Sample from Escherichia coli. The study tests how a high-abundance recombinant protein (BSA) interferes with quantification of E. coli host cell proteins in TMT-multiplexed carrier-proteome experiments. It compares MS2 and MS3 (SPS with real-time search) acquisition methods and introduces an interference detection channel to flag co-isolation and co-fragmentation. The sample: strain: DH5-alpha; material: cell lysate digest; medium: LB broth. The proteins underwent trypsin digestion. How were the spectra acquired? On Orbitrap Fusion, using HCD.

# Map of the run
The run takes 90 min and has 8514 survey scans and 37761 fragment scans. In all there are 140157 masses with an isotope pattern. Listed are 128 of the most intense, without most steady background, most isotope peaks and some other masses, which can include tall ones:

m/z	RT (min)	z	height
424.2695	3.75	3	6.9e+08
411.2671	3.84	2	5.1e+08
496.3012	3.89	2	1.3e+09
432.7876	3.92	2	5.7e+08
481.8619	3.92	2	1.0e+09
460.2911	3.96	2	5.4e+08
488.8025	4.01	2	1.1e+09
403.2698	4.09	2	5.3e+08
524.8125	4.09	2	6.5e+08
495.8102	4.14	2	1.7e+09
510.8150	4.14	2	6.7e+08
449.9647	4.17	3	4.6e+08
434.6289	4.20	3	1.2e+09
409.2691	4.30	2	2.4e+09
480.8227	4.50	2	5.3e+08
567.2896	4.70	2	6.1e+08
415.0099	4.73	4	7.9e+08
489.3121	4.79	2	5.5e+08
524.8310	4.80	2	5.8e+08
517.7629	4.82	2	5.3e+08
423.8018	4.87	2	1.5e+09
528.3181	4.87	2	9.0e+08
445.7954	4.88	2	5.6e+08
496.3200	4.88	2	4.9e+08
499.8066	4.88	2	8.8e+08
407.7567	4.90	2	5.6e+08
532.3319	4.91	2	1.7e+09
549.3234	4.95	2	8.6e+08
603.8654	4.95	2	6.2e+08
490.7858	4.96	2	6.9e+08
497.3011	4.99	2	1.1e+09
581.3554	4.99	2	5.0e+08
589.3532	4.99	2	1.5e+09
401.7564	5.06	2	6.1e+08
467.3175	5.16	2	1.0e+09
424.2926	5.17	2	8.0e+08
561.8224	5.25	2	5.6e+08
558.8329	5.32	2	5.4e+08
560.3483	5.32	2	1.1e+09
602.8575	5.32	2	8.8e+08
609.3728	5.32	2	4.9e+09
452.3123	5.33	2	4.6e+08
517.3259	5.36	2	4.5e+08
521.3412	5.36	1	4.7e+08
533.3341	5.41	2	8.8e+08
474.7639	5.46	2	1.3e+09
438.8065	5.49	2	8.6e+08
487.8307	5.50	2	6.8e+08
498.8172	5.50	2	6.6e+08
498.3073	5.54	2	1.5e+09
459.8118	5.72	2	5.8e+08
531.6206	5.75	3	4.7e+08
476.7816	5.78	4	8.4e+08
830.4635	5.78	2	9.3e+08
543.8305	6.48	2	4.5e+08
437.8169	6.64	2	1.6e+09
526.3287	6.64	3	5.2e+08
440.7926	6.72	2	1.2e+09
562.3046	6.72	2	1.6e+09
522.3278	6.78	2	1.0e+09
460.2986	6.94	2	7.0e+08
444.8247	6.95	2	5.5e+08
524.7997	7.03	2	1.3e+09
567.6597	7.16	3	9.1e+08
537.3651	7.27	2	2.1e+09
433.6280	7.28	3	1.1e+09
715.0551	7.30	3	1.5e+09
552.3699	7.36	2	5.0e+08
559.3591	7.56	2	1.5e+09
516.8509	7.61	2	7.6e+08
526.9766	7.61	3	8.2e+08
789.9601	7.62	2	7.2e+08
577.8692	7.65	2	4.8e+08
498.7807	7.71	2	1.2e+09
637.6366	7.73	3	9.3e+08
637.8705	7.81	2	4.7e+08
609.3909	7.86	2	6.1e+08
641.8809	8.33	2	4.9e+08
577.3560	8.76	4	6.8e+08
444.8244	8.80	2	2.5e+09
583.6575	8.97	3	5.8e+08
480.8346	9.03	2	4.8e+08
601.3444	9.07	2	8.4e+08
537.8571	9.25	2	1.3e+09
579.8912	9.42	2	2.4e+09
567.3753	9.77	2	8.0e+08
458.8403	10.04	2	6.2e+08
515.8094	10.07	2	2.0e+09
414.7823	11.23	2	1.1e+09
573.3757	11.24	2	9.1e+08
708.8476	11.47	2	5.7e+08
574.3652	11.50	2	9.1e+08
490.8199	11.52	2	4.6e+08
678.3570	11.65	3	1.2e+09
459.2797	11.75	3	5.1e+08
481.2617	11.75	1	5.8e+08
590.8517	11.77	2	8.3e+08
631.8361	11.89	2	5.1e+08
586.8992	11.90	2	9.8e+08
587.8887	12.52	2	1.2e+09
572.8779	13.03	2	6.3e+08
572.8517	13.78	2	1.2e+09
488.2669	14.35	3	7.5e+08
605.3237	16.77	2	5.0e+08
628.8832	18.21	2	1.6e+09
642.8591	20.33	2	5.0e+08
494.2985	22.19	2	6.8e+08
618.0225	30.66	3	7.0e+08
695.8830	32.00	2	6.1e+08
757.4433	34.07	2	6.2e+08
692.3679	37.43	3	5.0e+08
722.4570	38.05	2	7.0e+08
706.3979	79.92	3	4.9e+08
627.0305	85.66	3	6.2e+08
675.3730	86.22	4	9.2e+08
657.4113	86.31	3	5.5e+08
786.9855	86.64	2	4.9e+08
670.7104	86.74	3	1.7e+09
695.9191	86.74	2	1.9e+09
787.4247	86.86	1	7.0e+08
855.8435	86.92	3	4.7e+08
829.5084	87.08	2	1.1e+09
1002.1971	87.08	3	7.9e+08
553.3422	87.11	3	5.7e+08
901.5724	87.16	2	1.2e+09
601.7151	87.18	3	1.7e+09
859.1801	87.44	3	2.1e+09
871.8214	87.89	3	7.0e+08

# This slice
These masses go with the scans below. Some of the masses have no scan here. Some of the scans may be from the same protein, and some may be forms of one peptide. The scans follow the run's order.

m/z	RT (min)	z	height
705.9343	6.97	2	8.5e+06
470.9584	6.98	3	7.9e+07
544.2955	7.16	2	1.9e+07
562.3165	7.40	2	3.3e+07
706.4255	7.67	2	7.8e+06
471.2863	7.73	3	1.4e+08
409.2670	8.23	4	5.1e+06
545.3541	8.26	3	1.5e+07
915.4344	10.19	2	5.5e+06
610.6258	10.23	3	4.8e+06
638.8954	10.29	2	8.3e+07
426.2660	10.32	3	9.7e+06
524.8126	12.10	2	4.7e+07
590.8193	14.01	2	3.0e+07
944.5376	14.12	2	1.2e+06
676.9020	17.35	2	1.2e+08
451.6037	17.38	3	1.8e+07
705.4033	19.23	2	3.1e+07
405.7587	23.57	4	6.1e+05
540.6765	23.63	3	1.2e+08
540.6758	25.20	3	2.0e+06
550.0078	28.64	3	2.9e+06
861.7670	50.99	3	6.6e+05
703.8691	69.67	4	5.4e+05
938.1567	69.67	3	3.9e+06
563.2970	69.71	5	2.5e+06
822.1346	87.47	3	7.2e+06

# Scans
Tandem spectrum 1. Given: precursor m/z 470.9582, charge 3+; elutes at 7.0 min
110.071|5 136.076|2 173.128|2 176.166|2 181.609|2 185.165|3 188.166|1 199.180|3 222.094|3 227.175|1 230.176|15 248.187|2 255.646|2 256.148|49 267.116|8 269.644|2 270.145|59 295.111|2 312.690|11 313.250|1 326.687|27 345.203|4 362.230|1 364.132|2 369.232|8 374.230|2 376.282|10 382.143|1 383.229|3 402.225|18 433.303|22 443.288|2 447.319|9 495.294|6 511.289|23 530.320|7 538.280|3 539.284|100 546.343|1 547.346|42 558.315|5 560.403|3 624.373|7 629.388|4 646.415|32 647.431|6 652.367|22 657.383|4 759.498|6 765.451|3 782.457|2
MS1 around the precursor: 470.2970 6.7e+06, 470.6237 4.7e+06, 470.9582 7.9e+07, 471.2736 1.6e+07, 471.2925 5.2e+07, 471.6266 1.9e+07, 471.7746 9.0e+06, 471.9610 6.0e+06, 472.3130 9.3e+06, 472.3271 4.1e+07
Annotated peaks: 376.282 y1, 433.303 y2, 547.346 y3, 646.415 y4, 759.498 y5, 345.203 b1, 402.225 b2, 539.284 b3, 270.145 b3^2, 652.367 b4, 326.687 b4^2, 765.451 b5, 383.229 b5^2, 530.320 y3-NH3, 629.388 y4-NH3, 374.230 a2, 511.289 a3, 624.373 a4, 110.071 immonium H
Suggested sequence: (tmt)-DGHLIVNGK(tmt) (99%)

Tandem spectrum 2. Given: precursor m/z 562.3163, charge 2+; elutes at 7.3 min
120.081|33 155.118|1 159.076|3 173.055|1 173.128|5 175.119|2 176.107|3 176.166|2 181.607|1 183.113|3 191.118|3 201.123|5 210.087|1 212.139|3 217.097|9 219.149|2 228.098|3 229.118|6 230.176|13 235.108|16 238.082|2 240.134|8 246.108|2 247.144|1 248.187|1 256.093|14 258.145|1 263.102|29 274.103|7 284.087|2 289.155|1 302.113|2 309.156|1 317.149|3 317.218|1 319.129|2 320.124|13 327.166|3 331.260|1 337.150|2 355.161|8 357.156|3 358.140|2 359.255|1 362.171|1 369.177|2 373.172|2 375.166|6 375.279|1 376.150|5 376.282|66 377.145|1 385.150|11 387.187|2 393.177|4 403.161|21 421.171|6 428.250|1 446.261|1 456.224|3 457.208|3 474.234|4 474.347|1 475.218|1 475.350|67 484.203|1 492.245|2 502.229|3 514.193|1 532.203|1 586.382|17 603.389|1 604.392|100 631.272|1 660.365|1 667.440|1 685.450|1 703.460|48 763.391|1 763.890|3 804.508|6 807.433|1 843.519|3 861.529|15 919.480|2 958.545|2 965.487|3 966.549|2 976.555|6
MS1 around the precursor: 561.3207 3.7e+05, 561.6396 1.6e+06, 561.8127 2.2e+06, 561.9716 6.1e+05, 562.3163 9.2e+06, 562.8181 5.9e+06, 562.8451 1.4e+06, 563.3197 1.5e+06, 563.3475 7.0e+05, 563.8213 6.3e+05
Annotated peaks: 376.282 y1, 475.350 y2, 604.392 y3, 703.460 y4, 804.508 y5, 861.529 y6, 976.555 y7, 263.102 b2, 320.124 b3, 421.171 b4, 359.255 y1-NH3, 586.382 y3-H2O, 685.450 y4-H2O, 843.519 y6-H2O, 958.545 y7-H2O, 302.113 b3-H2O, 403.161 b4-H2O, 502.229 b5-H2O, 631.272 b6-H2O, 235.108 a2, 393.177 a4, 159.076 internal-GT, 173.055 internal-DG, 173.128 internal-TV-CO, 183.113 internal-TV-H2O, 201.123 internal-TV, 229.118 internal-VE, 240.134 internal-GTV-H2O, 256.093 internal-DGT-H2O, 258.145 internal-GTV, 274.103 internal-DGT, 373.172 internal-DGTV, 387.187 internal-GTVE, 120.081 immonium F
Suggested sequence: FDGTVEVK(tmt) (99%)

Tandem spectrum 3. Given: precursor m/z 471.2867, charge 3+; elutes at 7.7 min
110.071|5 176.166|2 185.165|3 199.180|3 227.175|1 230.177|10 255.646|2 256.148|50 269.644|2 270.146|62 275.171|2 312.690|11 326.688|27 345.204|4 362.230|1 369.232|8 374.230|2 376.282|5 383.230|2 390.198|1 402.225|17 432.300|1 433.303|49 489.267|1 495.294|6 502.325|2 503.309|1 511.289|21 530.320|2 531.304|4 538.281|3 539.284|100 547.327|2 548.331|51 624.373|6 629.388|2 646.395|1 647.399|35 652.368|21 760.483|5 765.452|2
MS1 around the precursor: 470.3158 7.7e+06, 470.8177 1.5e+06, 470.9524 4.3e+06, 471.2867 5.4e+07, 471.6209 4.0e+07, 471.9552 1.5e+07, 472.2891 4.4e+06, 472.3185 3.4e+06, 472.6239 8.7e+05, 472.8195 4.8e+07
Against scan 1, this peptide measures about 0.99 Da heavier. Shared peaks include scan 1's b3, b3^2, b4, b4^2, b5, b5^2, y1 and y2. Shifted by that mass: that scan's y3 to 548.331, y4 to 647.399, y5 to 760.483.
Annotated peaks: 376.282 y1, 433.303 y2, 548.331 y3, 647.399 y4, 760.483 y5, 345.204 b1, 402.225 b2, 539.284 b3, 270.146 b3^2, 652.368 b4, 326.688 b4^2, 765.452 b5, 383.230 b5^2, 530.320 y3-H2O, 531.304 y3-NH3, 629.388 y4-H2O, 374.230 a2, 511.289 a3, 624.373 a4, 110.071 immonium H
Suggested sequence: (tmt)-DGHLIVN(deam)GK(tmt) (99%)

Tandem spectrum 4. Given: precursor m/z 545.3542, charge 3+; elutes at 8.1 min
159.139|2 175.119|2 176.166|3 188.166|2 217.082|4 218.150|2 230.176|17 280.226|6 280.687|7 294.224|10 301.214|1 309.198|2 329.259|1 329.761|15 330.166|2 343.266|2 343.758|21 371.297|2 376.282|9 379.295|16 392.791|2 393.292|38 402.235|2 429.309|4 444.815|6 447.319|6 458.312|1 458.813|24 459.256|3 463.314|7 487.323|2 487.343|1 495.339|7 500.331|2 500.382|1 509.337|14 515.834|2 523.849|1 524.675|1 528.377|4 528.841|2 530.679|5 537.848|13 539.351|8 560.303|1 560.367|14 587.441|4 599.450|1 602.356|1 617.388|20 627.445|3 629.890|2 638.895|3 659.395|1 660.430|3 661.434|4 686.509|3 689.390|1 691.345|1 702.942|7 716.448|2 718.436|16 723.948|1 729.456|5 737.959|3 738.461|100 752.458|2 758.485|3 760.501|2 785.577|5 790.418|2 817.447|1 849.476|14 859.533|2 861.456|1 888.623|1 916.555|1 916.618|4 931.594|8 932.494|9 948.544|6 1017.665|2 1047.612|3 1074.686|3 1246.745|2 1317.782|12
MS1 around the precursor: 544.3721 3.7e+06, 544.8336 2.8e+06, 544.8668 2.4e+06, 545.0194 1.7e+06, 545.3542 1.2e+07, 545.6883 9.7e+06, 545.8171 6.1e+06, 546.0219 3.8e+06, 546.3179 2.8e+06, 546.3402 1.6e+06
Annotated peaks: 376.282 y1, 463.314 y2, 560.367 y3, 280.687 y3^2, 617.388 y4, 309.198 y4^2, 718.436 y5, 849.476 y6, 948.544 y7, 1047.612 y8, 587.441 b1, 294.224 b1^2, 686.509 b2, 343.758 b2^2, 785.577 b3, 393.292 b3^2, 916.618 b4, 458.813 b4^2, 1017.665 b5, 509.337 b5^2, 1074.686 b6, 537.848 b6^2, 629.890 b8^2, 500.331 b5-H2O^2, 528.841 b6-H2O^2, 888.623 a4, 539.351 p-H2O^3
Suggested sequence: (tmt)-K(tmt)VVMTGPSK(tmt) (99%)

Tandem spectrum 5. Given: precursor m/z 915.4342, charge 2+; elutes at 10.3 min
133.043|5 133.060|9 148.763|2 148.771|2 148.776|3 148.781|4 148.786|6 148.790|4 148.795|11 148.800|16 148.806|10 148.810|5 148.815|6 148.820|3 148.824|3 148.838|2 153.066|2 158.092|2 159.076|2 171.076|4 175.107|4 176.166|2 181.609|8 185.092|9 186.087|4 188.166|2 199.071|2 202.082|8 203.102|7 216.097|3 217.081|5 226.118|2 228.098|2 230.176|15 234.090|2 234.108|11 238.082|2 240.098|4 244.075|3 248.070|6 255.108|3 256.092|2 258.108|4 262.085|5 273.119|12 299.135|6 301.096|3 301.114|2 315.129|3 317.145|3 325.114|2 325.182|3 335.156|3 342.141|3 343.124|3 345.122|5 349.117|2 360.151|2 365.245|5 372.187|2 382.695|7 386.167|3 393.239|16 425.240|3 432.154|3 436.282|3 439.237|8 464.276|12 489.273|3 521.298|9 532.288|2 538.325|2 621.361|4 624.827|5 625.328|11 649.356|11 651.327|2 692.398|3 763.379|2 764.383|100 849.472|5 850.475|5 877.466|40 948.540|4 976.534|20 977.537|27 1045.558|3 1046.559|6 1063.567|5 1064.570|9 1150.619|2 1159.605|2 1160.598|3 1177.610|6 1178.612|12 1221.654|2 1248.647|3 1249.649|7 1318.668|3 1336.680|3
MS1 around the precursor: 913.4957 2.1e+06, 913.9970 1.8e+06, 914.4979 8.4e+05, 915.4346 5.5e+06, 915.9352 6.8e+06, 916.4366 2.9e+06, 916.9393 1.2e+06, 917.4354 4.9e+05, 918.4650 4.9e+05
Annotated peaks: 133.060 y1, 234.108 y2, 335.156 y3, 393.239 b1, 464.276 b2, 521.298 b3, 649.356 b4, 764.383 b5, 877.466 b6, 976.534 b7, 1063.567 b8, 1177.610 b9, 1248.647 b10, 216.097 y2-H2O, 217.081 y2-NH3, 317.145 y3-H2O, 1045.558 b8-H2O, 1159.605 b9-H2O, 1160.598 b9-NH3, 1318.668 b11-NH3, 365.245 a1, 436.282 a2, 621.361 a4, 849.472 a6, 948.540 a7, 158.092 internal-GQ-CO, 159.076 internal-AS, 175.107 internal-TT-CO, 185.092 internal-TT-H2O, 186.087 internal-GQ, 202.082 internal-SN, 203.102 internal-TT, 234.090 internal-C(cam)T-CO, 244.075 internal-C(cam)T-H2O, 248.070 internal-SC(cam), 255.108 internal-SNA-H2O, 262.085 internal-C(cam)T, 273.119 internal-SNA, 301.114 internal-GQD, 349.117 internal-SC(cam)T, 360.151 internal-SNAS, 372.187 internal-VSNA, 133.043 immonium C(cam), 850.475 a6 isotope
Suggested sequence: (tmt)-YAGQDIVSNASC(cam)TTN (99%)

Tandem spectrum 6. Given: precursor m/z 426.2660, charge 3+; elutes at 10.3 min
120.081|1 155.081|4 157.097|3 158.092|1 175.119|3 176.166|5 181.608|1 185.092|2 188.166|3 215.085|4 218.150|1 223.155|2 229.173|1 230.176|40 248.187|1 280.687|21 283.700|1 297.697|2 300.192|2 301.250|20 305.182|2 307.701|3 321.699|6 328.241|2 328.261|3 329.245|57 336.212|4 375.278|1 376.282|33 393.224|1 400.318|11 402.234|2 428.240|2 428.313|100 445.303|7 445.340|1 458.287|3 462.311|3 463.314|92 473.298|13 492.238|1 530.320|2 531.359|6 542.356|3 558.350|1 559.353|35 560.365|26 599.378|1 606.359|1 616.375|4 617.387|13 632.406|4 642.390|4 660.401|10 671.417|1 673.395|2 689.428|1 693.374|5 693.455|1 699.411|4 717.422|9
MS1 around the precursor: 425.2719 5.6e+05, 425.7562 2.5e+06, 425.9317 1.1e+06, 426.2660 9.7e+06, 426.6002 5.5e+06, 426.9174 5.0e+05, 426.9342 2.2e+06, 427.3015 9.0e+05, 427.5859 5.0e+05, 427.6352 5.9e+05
Against scan 4, this peptide measures about 357.26 Da lighter. Recurring here: that scan's y1, y2, y3, y3^2 and y4. Moved by the same mass: that scan's b2 to 329.245 (b1 here), b3 to 428.313 (b2 here), b4 to 559.353 (b3 here), b5 to 660.401 (b4 here), b6 to 717.422 (b5 here).
Annotated peaks: 376.282 y1, 463.314 y2, 560.365 y3, 280.687 y3^2, 617.387 y4, 329.245 b1, 428.313 b2, 559.353 b3, 660.401 b4, 717.422 b5, 445.303 y2-H2O, 223.155 y2-H2O^2, 542.356 y3-H2O, 599.378 y4-H2O, 300.192 y4-H2O^2, 642.390 b4-H2O, 699.411 b5-H2O, 301.250 a1, 400.318 a2, 531.359 a3, 632.406 a4, 689.428 a5, 155.081 internal-GP
Suggested sequence: (tmt)-VVMTGPSK(tmt) (99%)

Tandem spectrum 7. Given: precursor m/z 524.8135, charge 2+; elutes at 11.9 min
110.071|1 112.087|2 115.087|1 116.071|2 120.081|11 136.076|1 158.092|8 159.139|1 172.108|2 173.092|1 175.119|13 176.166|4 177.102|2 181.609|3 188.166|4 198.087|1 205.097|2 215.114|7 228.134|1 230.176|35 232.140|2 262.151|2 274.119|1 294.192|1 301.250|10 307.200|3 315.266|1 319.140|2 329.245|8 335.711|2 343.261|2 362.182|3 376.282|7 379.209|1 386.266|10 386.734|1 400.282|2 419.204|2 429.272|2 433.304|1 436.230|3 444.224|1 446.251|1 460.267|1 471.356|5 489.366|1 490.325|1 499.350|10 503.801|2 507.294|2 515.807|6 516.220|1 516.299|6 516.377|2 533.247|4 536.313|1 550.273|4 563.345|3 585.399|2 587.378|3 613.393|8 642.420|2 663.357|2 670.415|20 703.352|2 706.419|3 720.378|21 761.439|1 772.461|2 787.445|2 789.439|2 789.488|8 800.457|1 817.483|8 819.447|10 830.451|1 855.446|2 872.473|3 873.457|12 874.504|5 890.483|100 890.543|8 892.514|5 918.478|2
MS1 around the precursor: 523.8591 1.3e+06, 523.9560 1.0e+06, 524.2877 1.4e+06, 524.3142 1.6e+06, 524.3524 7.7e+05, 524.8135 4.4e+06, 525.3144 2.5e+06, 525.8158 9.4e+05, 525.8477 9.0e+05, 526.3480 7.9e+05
Annotated peaks: 175.119 y1, 232.140 y2, 379.209 y3, 436.230 y4, 550.273 y5, 663.357 y6, 720.378 y7, 329.245 b1, 386.266 b2, 499.350 b3, 613.393 b4, 670.415 b5, 817.483 b6, 874.504 b7, 158.092 y1-NH3, 215.114 y2-NH3, 362.182 y3-NH3, 419.204 y4-NH3, 533.247 y5-NH3, 703.352 y7-NH3, 800.457 b6-NH3, 471.356 a3, 585.399 a4, 642.420 a5, 789.488 a6, 515.807 p-H2O^2, 516.299 p-NH3^2, 319.140 internal-NGF, 112.087 immonium R-NH3, 120.081 immonium F
Suggested sequence: (tmt)-VGINGFGR (99%)

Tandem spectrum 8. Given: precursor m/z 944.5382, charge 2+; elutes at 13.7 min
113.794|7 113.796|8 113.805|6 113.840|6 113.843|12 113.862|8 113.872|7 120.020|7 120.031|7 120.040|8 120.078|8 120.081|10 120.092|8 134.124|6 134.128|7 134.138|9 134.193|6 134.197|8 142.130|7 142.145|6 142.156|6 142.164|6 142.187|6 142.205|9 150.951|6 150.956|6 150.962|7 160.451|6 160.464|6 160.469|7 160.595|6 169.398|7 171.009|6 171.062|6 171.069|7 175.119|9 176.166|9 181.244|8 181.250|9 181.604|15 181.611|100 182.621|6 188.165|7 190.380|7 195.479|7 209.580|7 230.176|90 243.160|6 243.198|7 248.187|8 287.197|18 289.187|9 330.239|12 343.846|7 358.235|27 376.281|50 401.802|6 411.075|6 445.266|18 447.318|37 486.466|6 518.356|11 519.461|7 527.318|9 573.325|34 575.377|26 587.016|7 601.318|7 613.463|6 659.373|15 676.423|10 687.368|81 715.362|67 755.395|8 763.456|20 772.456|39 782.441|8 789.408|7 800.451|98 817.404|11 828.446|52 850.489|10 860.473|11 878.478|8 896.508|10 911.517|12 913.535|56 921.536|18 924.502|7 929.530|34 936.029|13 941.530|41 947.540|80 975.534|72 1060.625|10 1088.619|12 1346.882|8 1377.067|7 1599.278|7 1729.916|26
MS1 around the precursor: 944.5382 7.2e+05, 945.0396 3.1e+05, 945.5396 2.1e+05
Annotated peaks: 376.281 y1, 447.318 y2, 518.356 y3, 575.377 y4, 676.423 y5, 763.456 y6, 878.478 y7, 975.534 y8, 1088.619 y9, 287.197 b1, 358.235 b2, 445.266 b3, 573.325 b4, 687.368 b5, 800.451 b6, 913.535 b7, 860.473 y7-H2O, 782.441 b6-H2O, 896.508 b7-NH3, 330.239 a2, 659.373 a5, 772.456 a6, 936.029 p-NH3^2
Suggested sequence: (tmt)-GASQNIIPS(fo)STGAAK(tmt) (75%)

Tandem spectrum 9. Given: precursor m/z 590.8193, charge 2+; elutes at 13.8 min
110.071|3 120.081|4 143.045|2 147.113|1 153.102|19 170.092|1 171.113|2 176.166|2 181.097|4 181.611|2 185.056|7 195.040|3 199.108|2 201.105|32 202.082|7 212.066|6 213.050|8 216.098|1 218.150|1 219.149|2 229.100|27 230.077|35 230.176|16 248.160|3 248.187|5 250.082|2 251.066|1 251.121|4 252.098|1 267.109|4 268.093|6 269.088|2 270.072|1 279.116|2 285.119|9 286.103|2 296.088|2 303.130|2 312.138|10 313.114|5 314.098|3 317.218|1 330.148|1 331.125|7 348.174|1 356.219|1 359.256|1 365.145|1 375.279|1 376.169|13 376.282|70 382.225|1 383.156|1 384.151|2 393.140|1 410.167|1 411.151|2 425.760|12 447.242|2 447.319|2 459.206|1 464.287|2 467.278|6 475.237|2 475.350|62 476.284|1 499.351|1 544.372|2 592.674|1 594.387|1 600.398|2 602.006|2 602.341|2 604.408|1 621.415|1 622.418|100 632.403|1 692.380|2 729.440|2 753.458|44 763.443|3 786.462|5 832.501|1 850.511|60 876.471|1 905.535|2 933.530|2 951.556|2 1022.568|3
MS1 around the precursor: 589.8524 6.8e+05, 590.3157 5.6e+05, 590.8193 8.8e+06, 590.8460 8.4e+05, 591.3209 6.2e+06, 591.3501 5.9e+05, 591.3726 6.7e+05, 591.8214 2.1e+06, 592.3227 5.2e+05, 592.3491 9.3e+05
Annotated peaks: 376.282 y1, 475.350 y2, 622.418 y3, 753.458 y4, 850.511 y5, 425.760 y5^2, 951.556 y6, 476.284 y6^2, 230.077 b2, 331.125 b3, 359.256 y1-NH3, 604.408 y3-H2O, 933.530 y6-H2O, 467.278 y6-H2O^2, 212.066 b2-H2O, 213.050 b2-NH3, 313.114 b3-H2O, 314.098 b3-NH3, 410.167 b4-H2O, 411.151 b4-NH3, 202.082 a2, 303.130 a3, 171.113 internal-TP-CO, 181.097 internal-TP-H2O, 199.108 internal-TP, 201.105 internal-PM-CO, 216.098 internal-NT, 229.100 internal-PM, 251.121 internal-MF-CO, 279.116 internal-MF, 312.138 internal-TPM-H2O, 330.148 internal-TPM, 376.169 internal-PMF, 475.237 internal-PMFV, 120.081 immonium F
Suggested sequence: DNTPMFVK(tmt) (99%)

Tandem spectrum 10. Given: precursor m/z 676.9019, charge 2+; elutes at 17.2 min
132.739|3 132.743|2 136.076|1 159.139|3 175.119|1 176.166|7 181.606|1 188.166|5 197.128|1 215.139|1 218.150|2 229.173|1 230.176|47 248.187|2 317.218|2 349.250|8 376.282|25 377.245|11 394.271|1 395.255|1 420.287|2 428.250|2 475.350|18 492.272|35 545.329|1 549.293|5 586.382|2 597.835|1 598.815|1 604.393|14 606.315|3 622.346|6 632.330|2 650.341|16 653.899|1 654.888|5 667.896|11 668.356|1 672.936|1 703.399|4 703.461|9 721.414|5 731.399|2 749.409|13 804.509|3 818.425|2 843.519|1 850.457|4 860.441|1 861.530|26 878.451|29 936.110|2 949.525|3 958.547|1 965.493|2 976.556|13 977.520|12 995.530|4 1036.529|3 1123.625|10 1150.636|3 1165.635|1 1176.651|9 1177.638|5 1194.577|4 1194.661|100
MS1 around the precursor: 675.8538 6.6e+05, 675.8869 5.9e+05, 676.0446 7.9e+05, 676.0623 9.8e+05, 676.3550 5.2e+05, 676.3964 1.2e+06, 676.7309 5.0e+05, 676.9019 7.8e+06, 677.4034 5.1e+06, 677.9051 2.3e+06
Compared with scan 2, the neutral mass is about 229.17 Da heavier. Shared peaks include that scan's y1, y2, y3, y4, y5, y6 and y7. Moved by the same mass: that scan's b2 to 492.272, b3 to 549.293, b4 to 650.341.
Annotated peaks: 376.282 y1, 475.350 y2, 604.393 y3, 703.461 y4, 804.509 y5, 861.530 y6, 976.556 y7, 377.245 b1, 492.272 b2, 549.293 b3, 650.341 b4, 749.409 b5, 878.451 b6, 977.520 b7, 586.382 y3-H2O, 843.519 y6-H2O, 958.547 y7-H2O, 632.330 b4-H2O, 731.399 b5-H2O, 860.441 b6-H2O, 349.250 a1, 622.346 a4, 721.414 a5, 850.457 a6, 949.525 a7, 667.896 p-H2O^2
Suggested sequence: (tmt)-FDGTVEVK(tmt) (99%)

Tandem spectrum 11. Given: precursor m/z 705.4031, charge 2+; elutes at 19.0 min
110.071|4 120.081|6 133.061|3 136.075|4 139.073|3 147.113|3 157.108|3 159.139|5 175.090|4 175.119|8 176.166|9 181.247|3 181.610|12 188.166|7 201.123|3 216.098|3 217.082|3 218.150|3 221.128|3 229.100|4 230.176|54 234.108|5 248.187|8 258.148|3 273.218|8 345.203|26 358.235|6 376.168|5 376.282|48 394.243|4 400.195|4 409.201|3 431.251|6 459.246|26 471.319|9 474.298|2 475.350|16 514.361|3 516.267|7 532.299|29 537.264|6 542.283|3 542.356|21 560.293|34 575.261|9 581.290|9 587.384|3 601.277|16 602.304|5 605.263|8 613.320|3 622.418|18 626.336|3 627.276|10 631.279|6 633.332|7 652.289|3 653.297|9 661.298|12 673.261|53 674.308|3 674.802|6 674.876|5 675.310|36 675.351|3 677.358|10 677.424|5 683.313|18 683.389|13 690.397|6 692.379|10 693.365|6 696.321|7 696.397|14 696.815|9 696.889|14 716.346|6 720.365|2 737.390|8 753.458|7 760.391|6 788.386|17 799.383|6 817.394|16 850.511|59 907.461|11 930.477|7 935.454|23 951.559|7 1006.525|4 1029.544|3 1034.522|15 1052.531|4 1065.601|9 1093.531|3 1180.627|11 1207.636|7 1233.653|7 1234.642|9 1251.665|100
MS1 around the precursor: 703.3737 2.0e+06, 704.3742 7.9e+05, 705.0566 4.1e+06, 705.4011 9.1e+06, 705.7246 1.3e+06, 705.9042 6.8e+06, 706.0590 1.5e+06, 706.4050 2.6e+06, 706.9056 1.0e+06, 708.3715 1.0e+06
Relative to scan 9, the neutral mass is about 229.17 Da heavier. The peaks in common include that scan's y1, y2, y3, y4, y5 and y6. Shifted by that mass: that scan's b2 to 459.246, b3 to 560.293.
Annotated peaks: 376.282 y1, 475.350 y2, 622.418 y3, 753.458 y4, 850.511 y5, 951.559 y6, 1065.601 y7, 345.203 b1, 459.246 b2, 560.293 b3, 788.386 b5, 935.454 b6, 1034.522 b7, 542.283 b3-H2O, 431.251 a2, 532.299 a3, 760.391 a5, 907.461 a6, 1006.525 a7, 696.397 p-H2O^2, 696.889 p-NH3^2, 376.168 internal-PMF, 120.081 immonium F
Suggested sequence: (tmt)-DNTPMFVK(tmt) (99%)

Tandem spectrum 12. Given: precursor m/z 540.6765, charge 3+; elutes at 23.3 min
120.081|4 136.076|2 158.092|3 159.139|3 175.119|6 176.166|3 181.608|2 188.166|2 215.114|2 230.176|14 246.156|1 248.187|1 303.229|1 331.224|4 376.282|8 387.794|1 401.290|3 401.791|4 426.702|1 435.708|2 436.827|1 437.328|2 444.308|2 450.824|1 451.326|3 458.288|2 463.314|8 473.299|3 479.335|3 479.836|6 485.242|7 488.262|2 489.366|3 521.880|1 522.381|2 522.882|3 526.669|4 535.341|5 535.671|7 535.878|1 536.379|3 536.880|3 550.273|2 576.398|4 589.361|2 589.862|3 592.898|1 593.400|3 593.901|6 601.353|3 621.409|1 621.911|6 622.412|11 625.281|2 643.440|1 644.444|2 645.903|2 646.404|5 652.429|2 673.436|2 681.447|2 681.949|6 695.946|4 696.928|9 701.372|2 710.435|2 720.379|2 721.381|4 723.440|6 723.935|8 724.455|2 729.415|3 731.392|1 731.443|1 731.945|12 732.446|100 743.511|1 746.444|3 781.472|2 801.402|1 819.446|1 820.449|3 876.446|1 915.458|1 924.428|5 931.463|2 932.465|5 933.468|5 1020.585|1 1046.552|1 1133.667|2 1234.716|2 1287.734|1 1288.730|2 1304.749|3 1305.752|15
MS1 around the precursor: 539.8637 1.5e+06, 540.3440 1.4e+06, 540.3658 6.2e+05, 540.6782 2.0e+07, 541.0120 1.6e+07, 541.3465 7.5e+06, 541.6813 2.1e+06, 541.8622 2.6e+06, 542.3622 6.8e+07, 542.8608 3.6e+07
Against scan 7, this peptide measures about 571.40 Da heavier. Shared peaks include that scan's y1, y5 and y7.
Annotated peaks: 175.119 y1, 550.273 y5, 720.379 y7, 819.446 y8, 331.224 b1, 444.308 b2, 401.290 b3^2, 450.824 b4^2, 479.335 b5^2, 535.878 b6^2, 592.898 b7^2, 621.409 b8^2, 723.440 b10^2, 158.092 y1-NH3, 215.114 y2-NH3, 303.229 a1, 120.081 immonium F, 723.935 b10^2 isotope
Suggested sequence: (tmt)-TIK(tmt)VGINGFGR (90%)

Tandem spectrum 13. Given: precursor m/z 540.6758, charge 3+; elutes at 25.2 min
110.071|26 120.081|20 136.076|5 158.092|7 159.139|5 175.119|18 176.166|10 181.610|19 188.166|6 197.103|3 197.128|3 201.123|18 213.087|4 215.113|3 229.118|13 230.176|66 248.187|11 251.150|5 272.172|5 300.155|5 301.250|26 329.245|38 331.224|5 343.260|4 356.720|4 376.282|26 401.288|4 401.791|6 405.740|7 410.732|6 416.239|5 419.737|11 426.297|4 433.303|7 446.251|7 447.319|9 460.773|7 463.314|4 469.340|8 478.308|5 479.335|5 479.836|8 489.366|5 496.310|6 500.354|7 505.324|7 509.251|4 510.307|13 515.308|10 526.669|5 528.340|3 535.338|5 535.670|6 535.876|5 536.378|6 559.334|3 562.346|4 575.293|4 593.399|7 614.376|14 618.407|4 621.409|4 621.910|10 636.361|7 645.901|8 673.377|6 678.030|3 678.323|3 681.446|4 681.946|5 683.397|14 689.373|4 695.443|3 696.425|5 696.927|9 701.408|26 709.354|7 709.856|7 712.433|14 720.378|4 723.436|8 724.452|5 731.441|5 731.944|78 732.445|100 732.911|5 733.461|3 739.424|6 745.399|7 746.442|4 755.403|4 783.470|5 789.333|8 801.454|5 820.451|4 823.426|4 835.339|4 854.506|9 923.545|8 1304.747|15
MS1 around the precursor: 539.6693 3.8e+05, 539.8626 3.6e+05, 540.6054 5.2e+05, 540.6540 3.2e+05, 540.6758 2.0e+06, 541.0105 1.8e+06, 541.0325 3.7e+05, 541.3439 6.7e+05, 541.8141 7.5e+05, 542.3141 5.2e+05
The same precursor as scan 12, but 2 min later. Shared peaks include that scan's b1, b3^2, b5^2, b6^2, b8^2, b10^2, y1 and y7.
Annotated peaks: 175.119 y1, 720.378 y7, 331.224 b1, 401.288 b3^2, 479.335 b5^2, 535.876 b6^2, 621.409 b8^2, 723.436 b10^2, 158.092 y1-NH3, 215.113 y2-NH3, 426.297 b2-H2O, 120.081 immonium F, 536.378 b6^2 isotope
Suggested sequence: (tmt)-TIK(tmt)VGINGFGR (90%)

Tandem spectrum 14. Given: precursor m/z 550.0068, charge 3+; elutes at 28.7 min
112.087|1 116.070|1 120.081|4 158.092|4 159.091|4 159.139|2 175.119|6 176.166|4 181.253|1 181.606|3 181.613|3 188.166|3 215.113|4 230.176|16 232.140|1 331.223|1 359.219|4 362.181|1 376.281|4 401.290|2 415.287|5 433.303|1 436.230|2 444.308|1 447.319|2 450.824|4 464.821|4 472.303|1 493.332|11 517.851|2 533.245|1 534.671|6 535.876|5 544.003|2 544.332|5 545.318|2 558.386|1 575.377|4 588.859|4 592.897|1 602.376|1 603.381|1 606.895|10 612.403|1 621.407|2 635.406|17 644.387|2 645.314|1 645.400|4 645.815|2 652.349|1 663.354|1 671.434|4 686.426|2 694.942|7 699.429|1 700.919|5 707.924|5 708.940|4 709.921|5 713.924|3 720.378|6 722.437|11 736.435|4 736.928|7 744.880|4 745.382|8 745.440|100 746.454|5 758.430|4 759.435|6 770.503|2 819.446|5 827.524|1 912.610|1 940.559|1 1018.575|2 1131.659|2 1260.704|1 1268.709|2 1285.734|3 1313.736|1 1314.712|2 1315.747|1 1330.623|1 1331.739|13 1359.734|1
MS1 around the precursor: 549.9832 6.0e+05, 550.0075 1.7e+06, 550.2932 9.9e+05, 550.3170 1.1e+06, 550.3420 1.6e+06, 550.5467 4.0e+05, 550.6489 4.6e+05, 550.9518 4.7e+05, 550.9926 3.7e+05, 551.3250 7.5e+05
Compared with scan 12, the neutral mass is about 27.99 Da heavier. Recurring here: scan 12's y1, y7 and y8. Moved by the same mass, divided by the ion's charge: that scan's b1 to 359.219, b2 to 472.303, b3^2 to 415.287, b4^2 to 464.821, b5^2 to 493.332.
Annotated peaks: 175.119 y1, 232.140 y2, 436.230 y4, 663.354 y6, 720.378 y7, 819.446 y8, 588.859 y9^2, 645.400 y10^2, 359.219 b1, 472.303 b2, 415.287 b3^2, 464.821 b4^2, 493.332 b5^2, 606.895 b7^2, 635.406 b8^2, 708.940 b9^2, 158.092 y1-NH3, 215.113 y2-NH3, 362.181 y3-NH3, 533.245 y5-NH3, 331.223 a1, 444.308 a2, 544.003 p-H2O^3, 544.332 p-NH3^3, 112.087 immonium R-NH3, 120.081 immonium F
Suggested sequence: (tmt)-T(fo)IK(tmt)VGINGFGR (90%)

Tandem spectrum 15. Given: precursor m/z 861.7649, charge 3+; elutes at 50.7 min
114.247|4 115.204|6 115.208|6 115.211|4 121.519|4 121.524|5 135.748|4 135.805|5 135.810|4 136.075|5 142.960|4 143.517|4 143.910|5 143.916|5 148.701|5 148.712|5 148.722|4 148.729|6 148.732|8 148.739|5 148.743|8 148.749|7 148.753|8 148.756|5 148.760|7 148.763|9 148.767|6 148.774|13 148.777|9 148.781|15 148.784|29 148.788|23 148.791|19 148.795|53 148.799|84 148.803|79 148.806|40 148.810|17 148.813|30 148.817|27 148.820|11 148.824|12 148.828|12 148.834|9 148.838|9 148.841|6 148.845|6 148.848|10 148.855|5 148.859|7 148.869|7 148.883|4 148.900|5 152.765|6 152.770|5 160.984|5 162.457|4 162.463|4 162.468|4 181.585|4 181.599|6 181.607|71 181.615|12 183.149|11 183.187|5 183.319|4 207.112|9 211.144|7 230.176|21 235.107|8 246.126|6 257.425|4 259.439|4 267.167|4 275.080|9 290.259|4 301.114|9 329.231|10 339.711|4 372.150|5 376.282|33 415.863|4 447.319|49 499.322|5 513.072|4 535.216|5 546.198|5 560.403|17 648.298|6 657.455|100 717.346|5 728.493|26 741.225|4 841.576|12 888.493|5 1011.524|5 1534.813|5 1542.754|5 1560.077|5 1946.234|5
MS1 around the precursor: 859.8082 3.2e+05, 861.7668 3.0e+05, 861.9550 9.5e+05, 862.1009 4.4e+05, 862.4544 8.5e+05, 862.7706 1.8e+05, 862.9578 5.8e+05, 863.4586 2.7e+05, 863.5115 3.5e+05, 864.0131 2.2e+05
Annotated peaks: 376.282 y1, 447.319 y2, 560.403 y3, 657.455 y4, 329.231 y4^2, 728.493 y5, 841.576 y6, 235.107 b2, 535.216 b5, 648.298 b6, 207.112 a2, 136.075 immonium Y
Suggested sequence: YAGQDIVSNASC(cam)TTNC(cam)LAPLAK(tmt) (90%)

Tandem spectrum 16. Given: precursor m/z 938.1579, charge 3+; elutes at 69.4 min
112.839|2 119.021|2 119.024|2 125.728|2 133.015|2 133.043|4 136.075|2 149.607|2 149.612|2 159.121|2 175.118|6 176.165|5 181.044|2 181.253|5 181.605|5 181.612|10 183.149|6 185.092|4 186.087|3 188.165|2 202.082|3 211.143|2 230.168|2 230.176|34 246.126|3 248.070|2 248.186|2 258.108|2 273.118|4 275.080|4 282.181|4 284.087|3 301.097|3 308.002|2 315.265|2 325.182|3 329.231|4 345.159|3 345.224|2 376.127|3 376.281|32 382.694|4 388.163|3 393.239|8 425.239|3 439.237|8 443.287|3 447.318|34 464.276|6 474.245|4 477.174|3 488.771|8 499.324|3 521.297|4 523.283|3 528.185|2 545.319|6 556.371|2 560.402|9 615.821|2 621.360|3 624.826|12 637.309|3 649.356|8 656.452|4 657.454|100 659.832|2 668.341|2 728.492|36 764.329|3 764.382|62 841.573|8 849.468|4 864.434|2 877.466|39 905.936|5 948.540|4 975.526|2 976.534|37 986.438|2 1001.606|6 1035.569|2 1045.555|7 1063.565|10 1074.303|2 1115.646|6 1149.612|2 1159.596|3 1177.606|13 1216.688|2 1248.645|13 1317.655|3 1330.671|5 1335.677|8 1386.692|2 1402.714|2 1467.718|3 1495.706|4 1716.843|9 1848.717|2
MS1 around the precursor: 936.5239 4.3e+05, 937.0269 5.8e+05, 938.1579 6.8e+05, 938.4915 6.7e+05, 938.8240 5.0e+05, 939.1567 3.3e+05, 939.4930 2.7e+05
Against scan 15, this peptide measures about 229.18 Da heavier. Shared peaks include scan 15's y1, y2, y3, y4, y4^2, y5 and y6. Moved by the same mass: scan 15's b2 to 464.276, b5 to 764.382, b6 to 877.466.
Annotated peaks: 376.281 y1, 447.318 y2, 560.402 y3, 657.454 y4, 329.231 y4^2, 728.492 y5, 841.573 y6, 1001.606 y7, 1115.646 y8, 1216.688 y9, 393.239 b1, 464.276 b2, 521.297 b3, 649.356 b4, 764.382 b5, 877.466 b6, 976.534 b7, 1063.565 b8, 1177.606 b9, 1248.645 b10, 1335.677 b11, 1495.706 b12, 1045.555 b8-H2O, 1159.596 b9-H2O, 1317.655 b11-H2O, 621.360 a4, 849.468 a6, 948.540 a7, 1035.569 a8, 1149.612 a9, 1467.718 a12, 183.149 internal-PL-CO, 186.087 internal-GQ, 202.082 internal-SN, 211.143 internal-PL, 248.070 internal-SC(cam), 273.118 internal-SNA, 275.080 internal-NC(cam), 282.181 internal-LAP, 345.159 internal-C(cam)LA, 133.043 immonium C(cam), 136.075 immonium Y
Suggested sequence: (tmt)-YAGQDIVSNASC(cam)TTNC(cam)LAPLAK(tmt) (99%)

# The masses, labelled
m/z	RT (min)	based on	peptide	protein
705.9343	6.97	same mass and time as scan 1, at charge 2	(tmt)-DGHLIVNGK(tmt)	gapA
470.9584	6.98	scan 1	(tmt)-DGHLIVNGK(tmt)	gapA
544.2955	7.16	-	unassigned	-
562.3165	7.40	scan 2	FDGTVEVK(tmt)	gapA
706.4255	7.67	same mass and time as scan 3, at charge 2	(tmt)-DGHLIVN(deam)GK(tmt)	gapA
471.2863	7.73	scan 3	(tmt)-DGHLIVN(deam)GK(tmt)	gapA
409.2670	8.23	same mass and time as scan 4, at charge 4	(tmt)-K(tmt)VVMTGPSK(tmt)	gapA
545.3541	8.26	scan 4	(tmt)-K(tmt)VVMTGPSK(tmt)	gapA
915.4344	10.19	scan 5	(tmt)-YAGQDIVSNASC(cam)TTN	gapA
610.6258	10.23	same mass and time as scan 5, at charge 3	(tmt)-YAGQDIVSNASC(cam)TTN	gapA
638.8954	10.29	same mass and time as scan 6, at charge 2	(tmt)-VVMTGPSK(tmt)	gapA
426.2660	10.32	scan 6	(tmt)-VVMTGPSK(tmt)	gapA
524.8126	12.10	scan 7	(tmt)-VGINGFGR	gapA (or a close relative)
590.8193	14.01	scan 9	DNTPMFVK(tmt)	gapA
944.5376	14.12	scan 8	(tmt)-GASQNIIPS(fo)STGAAK(tmt) (uncertain)	gapA, if the peptide is right
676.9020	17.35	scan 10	(tmt)-FDGTVEVK(tmt)	gapA
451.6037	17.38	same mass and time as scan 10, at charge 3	(tmt)-FDGTVEVK(tmt)	gapA
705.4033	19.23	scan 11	(tmt)-DNTPMFVK(tmt)	gapA
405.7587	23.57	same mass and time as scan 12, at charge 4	(tmt)-TIK(tmt)VGINGFGR	gapA
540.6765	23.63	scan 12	(tmt)-TIK(tmt)VGINGFGR	gapA
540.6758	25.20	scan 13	(tmt)-TIK(tmt)VGINGFGR	gapA
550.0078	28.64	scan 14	(tmt)-T(fo)IK(tmt)VGINGFGR	gapA
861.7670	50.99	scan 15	YAGQDIVSNASC(cam)TTNC(cam)LAPLAK(tmt)	gapA
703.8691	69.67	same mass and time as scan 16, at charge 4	(tmt)-YAGQDIVSNASC(cam)TTNC(cam)LAPLAK(tmt)	gapA
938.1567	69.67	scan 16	(tmt)-YAGQDIVSNASC(cam)TTNC(cam)LAPLAK(tmt)	gapA
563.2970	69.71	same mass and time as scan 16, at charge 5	(tmt)-YAGQDIVSNASC(cam)TTNC(cam)LAPLAK(tmt)	gapA
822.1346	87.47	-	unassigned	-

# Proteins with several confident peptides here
- Scans 1, 2, 3, 4, 5, 6, 7, 9, 10, 11, 12, 13, 14, 15 and 16: 9 peptides of Glyceraldehyde-3-phosphate dehydrogenase A (gapA, P0A9B4). These scans cover residues 2-12, 54-70, 116-132 and 139-160 of its 331 residues. 1 of the peptides could also come from a close relative. Scan 8 may belong here too.